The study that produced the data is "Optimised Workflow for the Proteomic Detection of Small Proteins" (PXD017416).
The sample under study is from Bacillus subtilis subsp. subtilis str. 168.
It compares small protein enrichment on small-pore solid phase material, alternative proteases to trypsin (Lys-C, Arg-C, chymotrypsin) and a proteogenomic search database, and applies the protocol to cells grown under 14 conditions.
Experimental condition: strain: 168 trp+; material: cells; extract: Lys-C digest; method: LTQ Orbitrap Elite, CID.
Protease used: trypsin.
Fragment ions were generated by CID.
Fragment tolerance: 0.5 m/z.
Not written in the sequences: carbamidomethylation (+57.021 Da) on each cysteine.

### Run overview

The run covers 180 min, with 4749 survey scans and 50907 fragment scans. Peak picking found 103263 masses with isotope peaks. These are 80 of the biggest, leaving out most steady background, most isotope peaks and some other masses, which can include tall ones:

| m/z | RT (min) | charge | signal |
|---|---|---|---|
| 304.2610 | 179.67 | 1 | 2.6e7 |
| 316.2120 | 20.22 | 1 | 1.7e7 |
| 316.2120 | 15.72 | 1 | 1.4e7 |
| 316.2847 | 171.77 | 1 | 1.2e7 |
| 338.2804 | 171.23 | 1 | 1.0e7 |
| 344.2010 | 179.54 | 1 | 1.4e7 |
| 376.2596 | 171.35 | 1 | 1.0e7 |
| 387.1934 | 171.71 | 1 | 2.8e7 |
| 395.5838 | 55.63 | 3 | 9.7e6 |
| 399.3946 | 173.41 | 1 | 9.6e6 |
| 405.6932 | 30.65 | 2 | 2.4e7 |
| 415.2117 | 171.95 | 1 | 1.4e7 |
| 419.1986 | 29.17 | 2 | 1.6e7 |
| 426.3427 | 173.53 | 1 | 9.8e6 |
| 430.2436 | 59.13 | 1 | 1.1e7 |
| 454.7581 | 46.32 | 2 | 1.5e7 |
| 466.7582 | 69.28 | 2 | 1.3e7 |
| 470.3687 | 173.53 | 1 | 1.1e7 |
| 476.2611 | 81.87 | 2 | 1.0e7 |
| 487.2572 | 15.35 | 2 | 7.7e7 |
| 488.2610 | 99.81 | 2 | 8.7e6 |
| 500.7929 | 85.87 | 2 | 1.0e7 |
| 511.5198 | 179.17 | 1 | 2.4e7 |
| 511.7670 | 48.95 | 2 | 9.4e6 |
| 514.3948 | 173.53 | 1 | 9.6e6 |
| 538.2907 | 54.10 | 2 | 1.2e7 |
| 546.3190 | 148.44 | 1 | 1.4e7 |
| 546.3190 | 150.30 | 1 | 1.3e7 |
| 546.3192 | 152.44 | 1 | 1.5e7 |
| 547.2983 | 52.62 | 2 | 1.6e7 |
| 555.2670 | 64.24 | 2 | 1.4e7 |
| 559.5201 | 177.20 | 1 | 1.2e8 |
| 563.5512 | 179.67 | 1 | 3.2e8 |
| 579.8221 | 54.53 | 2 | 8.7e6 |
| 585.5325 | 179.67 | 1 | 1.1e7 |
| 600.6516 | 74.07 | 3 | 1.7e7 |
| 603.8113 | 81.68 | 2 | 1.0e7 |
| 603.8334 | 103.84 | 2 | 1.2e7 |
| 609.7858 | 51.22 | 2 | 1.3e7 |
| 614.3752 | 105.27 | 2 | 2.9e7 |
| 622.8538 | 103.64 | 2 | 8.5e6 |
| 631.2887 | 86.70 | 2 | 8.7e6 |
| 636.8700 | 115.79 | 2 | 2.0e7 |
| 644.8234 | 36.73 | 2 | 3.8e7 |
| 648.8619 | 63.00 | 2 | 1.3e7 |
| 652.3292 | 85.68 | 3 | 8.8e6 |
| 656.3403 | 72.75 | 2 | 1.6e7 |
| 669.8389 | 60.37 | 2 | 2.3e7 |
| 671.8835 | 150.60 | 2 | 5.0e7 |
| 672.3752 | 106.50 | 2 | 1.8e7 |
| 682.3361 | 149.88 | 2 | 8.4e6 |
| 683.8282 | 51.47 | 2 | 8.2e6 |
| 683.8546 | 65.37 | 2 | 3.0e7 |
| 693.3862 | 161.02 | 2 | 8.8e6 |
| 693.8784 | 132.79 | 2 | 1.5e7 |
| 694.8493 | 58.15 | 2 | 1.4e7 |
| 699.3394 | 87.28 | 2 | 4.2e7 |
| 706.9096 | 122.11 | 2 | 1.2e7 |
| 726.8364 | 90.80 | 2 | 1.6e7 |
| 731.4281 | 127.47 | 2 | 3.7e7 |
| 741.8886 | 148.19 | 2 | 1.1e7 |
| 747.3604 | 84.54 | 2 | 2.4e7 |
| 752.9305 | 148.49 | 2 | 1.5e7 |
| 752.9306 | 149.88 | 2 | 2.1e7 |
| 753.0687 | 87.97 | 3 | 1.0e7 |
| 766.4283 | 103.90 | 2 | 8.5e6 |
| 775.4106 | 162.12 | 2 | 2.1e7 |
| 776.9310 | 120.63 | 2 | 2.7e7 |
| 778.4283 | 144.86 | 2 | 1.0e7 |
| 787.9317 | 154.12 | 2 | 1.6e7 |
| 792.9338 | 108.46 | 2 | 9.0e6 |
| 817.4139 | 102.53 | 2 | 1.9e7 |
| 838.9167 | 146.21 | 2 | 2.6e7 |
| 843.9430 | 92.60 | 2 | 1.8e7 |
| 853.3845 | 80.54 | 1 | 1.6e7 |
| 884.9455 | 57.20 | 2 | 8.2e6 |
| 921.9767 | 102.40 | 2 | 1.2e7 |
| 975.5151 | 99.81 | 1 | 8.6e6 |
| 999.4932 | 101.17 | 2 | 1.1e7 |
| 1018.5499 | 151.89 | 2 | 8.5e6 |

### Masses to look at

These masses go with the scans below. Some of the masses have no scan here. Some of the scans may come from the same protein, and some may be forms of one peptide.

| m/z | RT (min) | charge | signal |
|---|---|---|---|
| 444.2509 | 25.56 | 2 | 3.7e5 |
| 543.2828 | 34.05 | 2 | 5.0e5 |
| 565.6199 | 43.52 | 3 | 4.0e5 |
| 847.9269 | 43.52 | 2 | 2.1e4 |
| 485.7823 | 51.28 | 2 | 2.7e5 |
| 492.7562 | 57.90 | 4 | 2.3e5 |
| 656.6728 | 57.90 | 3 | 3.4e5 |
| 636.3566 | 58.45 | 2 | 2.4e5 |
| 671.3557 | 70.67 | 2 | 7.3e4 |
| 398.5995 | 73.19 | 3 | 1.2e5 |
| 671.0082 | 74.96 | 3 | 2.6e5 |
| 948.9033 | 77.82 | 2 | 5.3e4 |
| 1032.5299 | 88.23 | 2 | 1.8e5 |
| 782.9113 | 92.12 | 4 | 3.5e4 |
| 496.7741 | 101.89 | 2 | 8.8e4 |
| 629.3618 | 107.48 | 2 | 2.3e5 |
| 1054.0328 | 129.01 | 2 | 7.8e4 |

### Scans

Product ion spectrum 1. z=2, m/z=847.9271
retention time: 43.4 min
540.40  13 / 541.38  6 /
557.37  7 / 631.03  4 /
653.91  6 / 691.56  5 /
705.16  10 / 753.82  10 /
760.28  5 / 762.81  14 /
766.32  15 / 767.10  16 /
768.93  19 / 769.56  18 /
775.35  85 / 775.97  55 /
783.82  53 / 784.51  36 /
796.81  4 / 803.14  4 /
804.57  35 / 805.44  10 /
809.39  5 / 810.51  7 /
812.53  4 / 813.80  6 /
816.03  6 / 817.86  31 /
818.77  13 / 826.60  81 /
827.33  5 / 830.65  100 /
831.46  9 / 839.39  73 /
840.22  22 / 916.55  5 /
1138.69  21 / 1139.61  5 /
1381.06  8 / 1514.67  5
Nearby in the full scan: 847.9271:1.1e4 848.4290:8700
Possible sequences:
1) [Carbamyl]-DRLEGYRSASQIEK | fairly confident, 85%
Peak assignments:
  762.81 y7
  1138.69 y10
  1381.06 y12
  768.93 y13^2+
  557.37 b4
  775.35 b13^2+
  540.40 b4-17
  916.55 b7-17
  839.39 prec-18^2+
  541.38 b4-17 isotope
  1139.61 y10 isotope

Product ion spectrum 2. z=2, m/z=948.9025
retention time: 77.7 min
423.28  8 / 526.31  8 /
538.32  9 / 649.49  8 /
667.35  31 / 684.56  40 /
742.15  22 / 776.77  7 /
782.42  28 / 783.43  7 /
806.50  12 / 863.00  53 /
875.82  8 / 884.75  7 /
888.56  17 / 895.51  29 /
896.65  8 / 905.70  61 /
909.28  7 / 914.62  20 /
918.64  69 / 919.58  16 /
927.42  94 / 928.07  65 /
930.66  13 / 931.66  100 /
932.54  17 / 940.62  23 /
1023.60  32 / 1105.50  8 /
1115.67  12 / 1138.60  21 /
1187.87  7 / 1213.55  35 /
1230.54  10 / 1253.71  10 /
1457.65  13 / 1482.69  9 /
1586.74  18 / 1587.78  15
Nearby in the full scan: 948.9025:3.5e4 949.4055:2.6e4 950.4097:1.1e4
Possible sequences:
1) [Carbamyl]-EIEDNDDKIDEDEFK | fairly confident, 85%
Peak assignments:
  423.28 y3
  538.32 y4
  667.35 y5
  782.42 y6
  895.51 y7
  1023.60 y8
  1138.60 y9
  1253.71 y10
  684.56 y11^2+
  1482.69 y12
  742.15 y12^2+
  806.50 y13^2+
  863.00 y14^2+
  1115.67 b9
  1230.54 b10
  649.49 y5-18
  1213.55 b10-17
  1457.65 b12-17
  1586.74 b13-17
  783.43 y6 isotope
  896.65 y7 isotope
  1587.78 b13-17 isotope

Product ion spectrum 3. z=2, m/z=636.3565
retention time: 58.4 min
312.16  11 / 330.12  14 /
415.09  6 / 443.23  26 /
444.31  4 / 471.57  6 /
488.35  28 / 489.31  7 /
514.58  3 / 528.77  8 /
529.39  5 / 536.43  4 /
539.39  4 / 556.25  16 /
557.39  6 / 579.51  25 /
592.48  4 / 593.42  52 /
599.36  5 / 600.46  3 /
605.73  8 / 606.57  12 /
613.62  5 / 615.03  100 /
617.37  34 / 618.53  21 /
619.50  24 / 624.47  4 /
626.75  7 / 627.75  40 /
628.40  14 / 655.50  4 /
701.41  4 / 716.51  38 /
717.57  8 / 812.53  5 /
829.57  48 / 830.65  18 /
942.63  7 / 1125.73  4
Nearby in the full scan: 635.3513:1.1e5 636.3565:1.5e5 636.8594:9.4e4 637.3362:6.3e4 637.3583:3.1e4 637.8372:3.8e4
Possible sequences:
1) [Carbamyl]-ATNILVEGQRK | fairly confident, 90%
Peak assignments:
  488.35 y4
  617.37 y5
  716.51 y6
  829.57 y7
  942.63 y8
  528.77 y9^2+
  579.51 y10^2+
  330.12 b3
  443.23 b4
  556.25 b5
  655.50 b6
  1125.73 b10
  599.36 y5-18
  812.53 y7-17
  312.16 b3-18
  539.39 b5-17
  627.75 prec-18^2+
  444.31 b4 isotope
  489.31 y4 isotope
  557.39 b5 isotope
  717.57 y6 isotope
  830.65 y7 isotope

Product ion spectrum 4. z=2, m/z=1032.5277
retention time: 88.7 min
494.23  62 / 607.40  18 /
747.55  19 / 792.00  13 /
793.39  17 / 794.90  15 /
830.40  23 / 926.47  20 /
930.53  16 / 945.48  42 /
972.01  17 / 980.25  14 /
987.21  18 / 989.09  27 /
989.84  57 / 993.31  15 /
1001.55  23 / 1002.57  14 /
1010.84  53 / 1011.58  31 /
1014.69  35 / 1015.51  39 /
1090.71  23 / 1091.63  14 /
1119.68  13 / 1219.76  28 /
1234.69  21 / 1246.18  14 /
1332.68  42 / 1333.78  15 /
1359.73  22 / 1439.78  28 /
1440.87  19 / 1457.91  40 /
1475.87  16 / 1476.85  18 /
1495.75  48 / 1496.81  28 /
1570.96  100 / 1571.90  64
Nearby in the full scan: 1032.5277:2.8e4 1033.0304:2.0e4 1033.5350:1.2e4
Possible sequences:
1) IVNEIYLECHSVLPYSK | confident, 99%
Peak assignments:
  494.23 y4
  607.40 y5
  793.39 y7
  930.53 y8
  1090.71 y9
  1219.76 y10
  1332.68 y11
  1495.75 y12
  926.47 y15^2+
  1457.91 b12
  1570.96 b13
  1439.78 b12-18
  1091.63 y9 isotope
  1333.78 y11 isotope
  1496.81 y12 isotope
  1571.90 b13 isotope

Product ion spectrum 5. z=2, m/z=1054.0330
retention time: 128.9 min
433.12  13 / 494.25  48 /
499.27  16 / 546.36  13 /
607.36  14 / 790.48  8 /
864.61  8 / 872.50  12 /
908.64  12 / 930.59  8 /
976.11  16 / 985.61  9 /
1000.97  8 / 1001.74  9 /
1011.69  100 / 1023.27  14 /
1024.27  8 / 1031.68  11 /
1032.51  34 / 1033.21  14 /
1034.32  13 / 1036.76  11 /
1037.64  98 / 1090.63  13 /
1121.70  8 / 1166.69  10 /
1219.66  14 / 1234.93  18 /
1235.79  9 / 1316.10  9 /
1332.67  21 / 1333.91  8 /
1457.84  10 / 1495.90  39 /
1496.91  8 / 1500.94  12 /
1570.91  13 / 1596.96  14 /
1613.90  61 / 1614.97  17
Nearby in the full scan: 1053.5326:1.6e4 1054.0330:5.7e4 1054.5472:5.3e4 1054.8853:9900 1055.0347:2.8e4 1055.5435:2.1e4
Against scan 4, the neutral mass is about 43.01 Da heavier. Shared peaks include scan 4's y4, y5, y8, y9, y10, y11 and y12. Moved by the same mass: that scan's b12 to 1500.94, b13 to 1613.90.
Possible sequences:
1) [Carbamyl]-IVNEIYLECHSVLPYSK | fairly confident, 85%
Peak assignments:
  494.25 y4
  607.36 y5
  930.59 y8
  1090.63 y9
  1219.66 y10
  1332.67 y11
  1495.90 y12
  976.11 y16^2+
  499.27 b4
  1500.94 b12
  1613.90 b13
  1596.96 b13-17
  1496.91 y12 isotope
  1614.97 b13 isotope

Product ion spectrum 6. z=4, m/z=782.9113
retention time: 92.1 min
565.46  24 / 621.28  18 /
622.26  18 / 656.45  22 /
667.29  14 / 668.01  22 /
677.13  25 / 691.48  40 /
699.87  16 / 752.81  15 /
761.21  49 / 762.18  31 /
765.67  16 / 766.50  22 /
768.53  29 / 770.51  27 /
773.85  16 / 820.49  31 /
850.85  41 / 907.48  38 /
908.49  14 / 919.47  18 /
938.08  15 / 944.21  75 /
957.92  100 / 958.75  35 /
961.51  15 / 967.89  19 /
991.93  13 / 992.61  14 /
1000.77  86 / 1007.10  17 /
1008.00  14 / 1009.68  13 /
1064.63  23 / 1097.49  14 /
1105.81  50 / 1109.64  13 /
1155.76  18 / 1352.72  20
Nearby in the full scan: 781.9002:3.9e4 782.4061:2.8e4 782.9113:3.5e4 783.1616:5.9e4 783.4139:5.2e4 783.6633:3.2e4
Possible sequences:
1) NGGASSSADVSREGVQRDILPIVEGSTVVTK | fairly confident, 90%
Peak assignments:
  691.48 y7
  820.49 y8
  919.47 y9
  565.46 y11^2+
  967.89 y28^3+
  1000.77 b20^2+
  699.87 b21^3+
  1105.81 b22^2+
  944.21 b19^2+ or y27^3+

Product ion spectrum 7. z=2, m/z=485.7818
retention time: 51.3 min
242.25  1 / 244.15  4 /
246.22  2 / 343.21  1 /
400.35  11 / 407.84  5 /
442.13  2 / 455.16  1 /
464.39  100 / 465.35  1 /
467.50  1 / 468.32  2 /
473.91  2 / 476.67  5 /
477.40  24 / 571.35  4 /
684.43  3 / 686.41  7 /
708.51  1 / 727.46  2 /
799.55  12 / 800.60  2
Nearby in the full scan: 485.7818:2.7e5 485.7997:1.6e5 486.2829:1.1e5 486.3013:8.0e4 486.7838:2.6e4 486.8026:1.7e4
Possible sequences:
1) [Carbamyl]-LKDEVVPK | fairly confident, 90%
Peak assignments:
  244.15 y2
  343.21 y3
  571.35 y5
  686.41 y6
  407.84 y7^2+
  400.35 b3
  727.46 b6
  476.67 prec-18^2+

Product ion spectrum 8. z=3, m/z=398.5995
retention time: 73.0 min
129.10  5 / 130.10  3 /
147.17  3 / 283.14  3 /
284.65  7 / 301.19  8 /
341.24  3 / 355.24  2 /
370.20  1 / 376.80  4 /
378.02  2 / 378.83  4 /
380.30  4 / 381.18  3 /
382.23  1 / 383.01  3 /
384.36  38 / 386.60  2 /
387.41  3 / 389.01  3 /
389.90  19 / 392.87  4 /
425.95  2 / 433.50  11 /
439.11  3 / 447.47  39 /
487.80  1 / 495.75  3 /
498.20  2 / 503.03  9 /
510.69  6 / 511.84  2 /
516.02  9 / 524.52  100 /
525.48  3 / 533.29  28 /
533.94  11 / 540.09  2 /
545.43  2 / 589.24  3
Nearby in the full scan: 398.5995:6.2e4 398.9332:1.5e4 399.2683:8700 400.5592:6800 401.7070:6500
Possible sequences:
1) [Carbamyl]-RIVRLLVPGK | fairly confident, 85%
Peak assignments:
  147.17 y1
  301.19 y3
  341.24 b5^2+
  447.47 b7^2+
  524.52 b9^2+
  129.10 y1-18
  283.14 y3-18
  384.36 a3

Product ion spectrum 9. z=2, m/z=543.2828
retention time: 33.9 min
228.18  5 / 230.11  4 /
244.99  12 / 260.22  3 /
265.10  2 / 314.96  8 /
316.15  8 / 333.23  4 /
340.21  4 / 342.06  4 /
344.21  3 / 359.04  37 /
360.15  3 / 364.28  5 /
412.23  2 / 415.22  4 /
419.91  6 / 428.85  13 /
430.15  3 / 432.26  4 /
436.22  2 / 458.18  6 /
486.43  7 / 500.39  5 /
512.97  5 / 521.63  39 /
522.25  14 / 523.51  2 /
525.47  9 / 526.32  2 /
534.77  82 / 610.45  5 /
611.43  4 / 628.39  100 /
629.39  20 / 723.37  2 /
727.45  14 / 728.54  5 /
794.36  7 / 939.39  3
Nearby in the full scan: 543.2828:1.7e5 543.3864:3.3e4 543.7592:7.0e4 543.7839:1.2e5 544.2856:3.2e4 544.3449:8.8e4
Possible sequences:
1) [Carbamyl]-ADEVPVREK | fairly confident, 90%
Peak assignments:
  432.26 y3
  628.39 y5
  314.96 y5^2+
  727.45 y6
  364.28 y6^2+
  428.85 y7^2+
  486.43 y8^2+
  230.11 b2
  359.04 b3
  458.18 b4
  939.39 b8
  415.22 y3-17
  610.45 y5-18
  430.15 a4
  360.15 b3 isotope
  629.39 y5 isotope
  728.54 y6 isotope

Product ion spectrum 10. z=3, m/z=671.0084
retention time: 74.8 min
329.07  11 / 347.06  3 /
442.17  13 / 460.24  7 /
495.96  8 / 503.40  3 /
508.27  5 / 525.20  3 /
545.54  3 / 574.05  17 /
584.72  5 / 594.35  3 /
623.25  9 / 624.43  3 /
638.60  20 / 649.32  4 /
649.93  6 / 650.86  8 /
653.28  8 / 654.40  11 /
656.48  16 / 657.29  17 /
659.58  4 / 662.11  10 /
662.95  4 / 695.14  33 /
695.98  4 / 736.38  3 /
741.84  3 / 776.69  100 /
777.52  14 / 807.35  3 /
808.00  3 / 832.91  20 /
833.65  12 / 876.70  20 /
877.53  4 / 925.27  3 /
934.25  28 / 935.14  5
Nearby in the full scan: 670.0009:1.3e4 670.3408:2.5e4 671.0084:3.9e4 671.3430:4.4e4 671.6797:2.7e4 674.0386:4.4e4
Possible sequences:
1) [Carbamyl]-TDSLYIEGVSERDVRTK | fairly confident, 90%
Peak assignments:
  503.40 y4
  495.96 y8^2+
  545.54 y9^2+
  574.05 y10^2+
  638.60 y11^2+
  695.14 y12^2+
  776.69 y13^2+
  832.91 y14^2+
  876.70 y15^2+
  934.25 y16^2+
  347.06 b3
  460.24 b4
  623.25 b5
  736.38 b6
  329.07 b3-18
  442.17 b4-18
  624.43 b5 isotope

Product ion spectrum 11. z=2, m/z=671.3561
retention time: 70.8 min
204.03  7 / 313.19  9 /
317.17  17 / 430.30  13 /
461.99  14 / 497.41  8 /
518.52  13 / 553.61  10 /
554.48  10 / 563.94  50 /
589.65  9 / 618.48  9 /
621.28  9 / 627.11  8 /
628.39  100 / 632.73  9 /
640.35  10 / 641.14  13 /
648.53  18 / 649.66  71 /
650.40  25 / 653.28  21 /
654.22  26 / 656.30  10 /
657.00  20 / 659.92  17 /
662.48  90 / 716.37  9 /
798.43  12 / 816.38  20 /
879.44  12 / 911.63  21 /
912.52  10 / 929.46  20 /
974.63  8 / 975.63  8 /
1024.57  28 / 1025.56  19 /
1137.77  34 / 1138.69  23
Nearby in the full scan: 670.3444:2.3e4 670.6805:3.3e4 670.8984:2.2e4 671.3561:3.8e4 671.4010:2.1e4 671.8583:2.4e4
Possible sequences:
1) TPTILYYK[Carbamyl]DGK | leaning, 70%
Peak assignments:
  204.03 y2
  653.28 y5
  816.38 y6
  929.46 y7
  798.43 y6-18
  1024.57 y8-18
  662.48 prec-18^2+
  1025.56 y8-18 isotope

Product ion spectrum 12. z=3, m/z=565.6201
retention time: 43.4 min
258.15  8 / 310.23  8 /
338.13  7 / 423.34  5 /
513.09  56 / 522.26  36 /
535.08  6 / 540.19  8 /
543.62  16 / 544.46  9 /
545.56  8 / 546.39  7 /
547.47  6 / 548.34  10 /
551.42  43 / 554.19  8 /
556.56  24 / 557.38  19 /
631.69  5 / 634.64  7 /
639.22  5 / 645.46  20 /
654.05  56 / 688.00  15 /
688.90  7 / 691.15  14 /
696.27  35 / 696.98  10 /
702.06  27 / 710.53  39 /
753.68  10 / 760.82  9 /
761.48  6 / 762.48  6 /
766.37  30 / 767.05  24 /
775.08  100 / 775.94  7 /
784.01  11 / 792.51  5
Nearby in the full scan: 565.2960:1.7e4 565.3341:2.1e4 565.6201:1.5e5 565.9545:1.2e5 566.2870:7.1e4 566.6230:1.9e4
Possible sequences:
1) [Carbamyl]-DRLEGYRSASQIEK | leaning, 80%
Peak assignments:
  634.64 y11^2+
  691.15 y12^2+
  513.09 y13^3+
  654.05 b11^2+
  710.53 b12^2+
  775.08 b13^2+
  258.15 y2-18
  540.19 b4-17
  766.37 b13-17^2+ or b13-18^2+

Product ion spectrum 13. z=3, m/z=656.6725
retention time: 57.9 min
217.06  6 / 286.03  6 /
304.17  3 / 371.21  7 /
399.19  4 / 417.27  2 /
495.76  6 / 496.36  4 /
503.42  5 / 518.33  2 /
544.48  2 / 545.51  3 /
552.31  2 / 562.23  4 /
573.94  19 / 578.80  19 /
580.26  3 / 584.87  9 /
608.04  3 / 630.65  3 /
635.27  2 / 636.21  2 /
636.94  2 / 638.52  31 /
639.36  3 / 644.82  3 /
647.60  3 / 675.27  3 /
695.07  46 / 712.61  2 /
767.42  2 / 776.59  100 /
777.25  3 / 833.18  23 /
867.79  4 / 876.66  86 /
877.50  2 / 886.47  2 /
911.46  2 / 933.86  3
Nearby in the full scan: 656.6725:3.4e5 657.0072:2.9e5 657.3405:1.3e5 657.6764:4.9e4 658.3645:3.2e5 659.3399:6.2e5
Compared with scan 10, the neutral mass is about 43.01 Da lighter. The peaks in common include that scan's y8^2+, y9^2+, y10^2+, y11^2+, y12^2+, y13^2+, y14^2+ and y15^2+. Shifted by that mass: that scan's b3 to 304.17, b4 to 417.27, b5 to 580.26.
Possible sequences:
1) TDSLYIEGVSERDVRTK | confident, 99%
Peak assignments:
  503.42 y4
  495.76 y8^2+
  545.51 y9^2+
  573.94 y10^2+
  638.52 y11^2+
  695.07 y12^2+
  776.59 y13^2+
  833.18 y14^2+
  876.66 y15^2+
  584.87 y15^3+
  217.06 b2
  304.17 b3
  417.27 b4
  580.26 b5
  886.47 y7-17
  578.80 y15-18^3+
  286.03 b3-18
  399.19 b4-18
  562.23 b5-18
  675.27 b6-18

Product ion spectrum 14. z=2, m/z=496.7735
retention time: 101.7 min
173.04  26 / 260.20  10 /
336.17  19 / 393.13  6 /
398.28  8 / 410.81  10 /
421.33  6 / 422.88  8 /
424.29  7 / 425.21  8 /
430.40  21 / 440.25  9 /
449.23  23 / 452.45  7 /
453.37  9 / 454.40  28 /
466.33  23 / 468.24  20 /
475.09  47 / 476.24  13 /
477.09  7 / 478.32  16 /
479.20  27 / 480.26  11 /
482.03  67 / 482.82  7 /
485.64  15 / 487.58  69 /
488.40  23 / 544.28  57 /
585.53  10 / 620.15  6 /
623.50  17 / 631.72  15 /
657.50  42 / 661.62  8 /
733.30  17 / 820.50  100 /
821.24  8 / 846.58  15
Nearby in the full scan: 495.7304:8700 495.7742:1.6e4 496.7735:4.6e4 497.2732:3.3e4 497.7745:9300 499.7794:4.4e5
Possible sequences:
1) [Carbamyl]-EYLNGIIK | fairly confident, 90%
Peak assignments:
  260.20 y2
  430.40 y4
  544.28 y5
  657.50 y6
  820.50 y7
  410.81 y7^2+
  173.04 b1
  336.17 b2
  449.23 b3
  620.15 b5
  733.30 b6
  846.58 b7
  421.33 a3
  487.58 prec-18^2+

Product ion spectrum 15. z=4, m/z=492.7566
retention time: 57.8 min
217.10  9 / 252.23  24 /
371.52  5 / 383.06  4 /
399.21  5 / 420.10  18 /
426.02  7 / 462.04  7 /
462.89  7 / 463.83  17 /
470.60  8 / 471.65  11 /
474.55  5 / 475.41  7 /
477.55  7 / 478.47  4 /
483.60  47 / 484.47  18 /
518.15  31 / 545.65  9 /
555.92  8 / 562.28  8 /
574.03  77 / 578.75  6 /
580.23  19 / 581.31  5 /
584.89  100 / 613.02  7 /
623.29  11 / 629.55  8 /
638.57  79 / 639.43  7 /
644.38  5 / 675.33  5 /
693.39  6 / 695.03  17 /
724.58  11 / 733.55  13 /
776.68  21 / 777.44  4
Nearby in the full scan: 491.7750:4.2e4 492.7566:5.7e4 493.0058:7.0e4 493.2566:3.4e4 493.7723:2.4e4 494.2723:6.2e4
Same neutral mass as scan 13, at another charge and at about the same time. Recurring here: that scan's b2, b5, y9^2+, y10^2+, y11^2+, y12^2+, y13^2+ and y15^3+.
Possible sequences:
1) TDSLYIEGVSERDVRTK | confident, 99%
Peak assignments:
  252.23 y4^2+
  545.65 y9^2+
  574.03 y10^2+
  638.57 y11^2+
  695.03 y12^2+
  463.83 y12^3+
  776.68 y13^2+
  518.15 y13^3+
  555.92 y14^3+
  584.89 y15^3+
  623.29 y16^3+
  217.10 b2
  580.23 b5
  693.39 b6
  733.55 b13^2+
  629.55 y11-18^2+
  399.21 b4-18
  562.28 b5-18
  675.33 b6-18
  724.58 b13-18^2+
  581.31 b5 isotope

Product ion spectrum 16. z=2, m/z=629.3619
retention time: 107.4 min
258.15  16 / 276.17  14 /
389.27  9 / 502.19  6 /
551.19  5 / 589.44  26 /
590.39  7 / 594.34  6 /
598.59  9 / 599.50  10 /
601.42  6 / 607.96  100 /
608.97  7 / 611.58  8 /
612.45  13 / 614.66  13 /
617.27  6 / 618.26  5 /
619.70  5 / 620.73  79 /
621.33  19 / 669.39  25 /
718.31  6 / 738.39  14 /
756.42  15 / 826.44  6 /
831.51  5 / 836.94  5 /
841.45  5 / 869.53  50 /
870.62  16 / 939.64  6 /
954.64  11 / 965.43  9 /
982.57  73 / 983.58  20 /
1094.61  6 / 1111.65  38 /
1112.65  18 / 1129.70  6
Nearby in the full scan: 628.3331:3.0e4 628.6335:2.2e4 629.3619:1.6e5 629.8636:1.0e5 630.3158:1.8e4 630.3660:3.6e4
Possible sequences:
1) [Carbamyl]-INRLESLIEK | fairly confident, 90%
Peak assignments:
  276.17 y2
  389.27 y3
  589.44 y5
  718.31 y6
  831.51 y7
  669.39 b5
  756.42 b6
  869.53 b7
  982.57 b8
  1111.65 b9
  258.15 y2-18
  738.39 b6-18
  1094.61 b9-17
  841.45 a7
  954.64 a8
  620.73 prec-18^2+
  621.33 prec-17^2+
  590.39 y5 isotope
  870.62 b7 isotope
  983.58 b8 isotope
  1112.65 b9 isotope

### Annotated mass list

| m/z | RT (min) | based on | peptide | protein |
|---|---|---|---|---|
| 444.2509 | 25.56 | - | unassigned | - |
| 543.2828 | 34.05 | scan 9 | [Carbamyl]-ADEVPVREK | rpoY |
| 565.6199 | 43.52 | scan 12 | [Carbamyl]-DRLEGYRSASQIEK (uncertain) | bdbA, if the peptide is right |
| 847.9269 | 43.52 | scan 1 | [Carbamyl]-DRLEGYRSASQIEK | bdbA |
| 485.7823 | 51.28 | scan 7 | [Carbamyl]-LKDEVVPK | clpY |
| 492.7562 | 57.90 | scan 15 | TDSLYIEGVSERDVRTK | rpoY |
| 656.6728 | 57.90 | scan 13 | TDSLYIEGVSERDVRTK | rpoY |
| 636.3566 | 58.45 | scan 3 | [Carbamyl]-ATNILVEGQRK | yydB |
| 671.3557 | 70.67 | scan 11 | TPTILYYK[Carbamyl]DGK (uncertain) | bdbA, if the peptide is right |
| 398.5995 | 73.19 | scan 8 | [Carbamyl]-RIVRLLVPGK | clpY |
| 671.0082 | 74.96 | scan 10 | [Carbamyl]-TDSLYIEGVSERDVRTK | rpoY |
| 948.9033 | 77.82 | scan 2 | [Carbamyl]-EIEDNDDKIDEDEFK | yydB |
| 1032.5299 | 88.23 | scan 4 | IVNEIYLECHSVLPYSK | yydB |
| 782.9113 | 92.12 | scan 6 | NGGASSSADVSREGVQRDILPIVEGSTVVTK | clpY |
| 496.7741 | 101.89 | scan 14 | [Carbamyl]-EYLNGIIK | yydB |
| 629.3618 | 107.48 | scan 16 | [Carbamyl]-INRLESLIEK | yydB |
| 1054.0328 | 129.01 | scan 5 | [Carbamyl]-IVNEIYLECHSVLPYSK | yydB |

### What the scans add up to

- Scans 2, 3, 4, 5, 14 and 16: 5 peptides of Uncharacterized metallophosphoesterase-like protein YydB (yydB, Q45600). These scans cover residues 62-69, 117-127, 314-338 and 434-450 of its 481 residues.
- Scans 6, 7 and 8: 3 peptides of ATP-dependent protease ATPase subunit ClpY (clpY, P39778). These scans cover residues 46-53, 132-141 and 287-317 of its 467 residues.
- Scans 9, 10, 13 and 15: 2 peptides of DNA-directed RNA polymerase subunit epsilon (rpoY, O31718). These scans cover residues 11-36 of its 69 residues.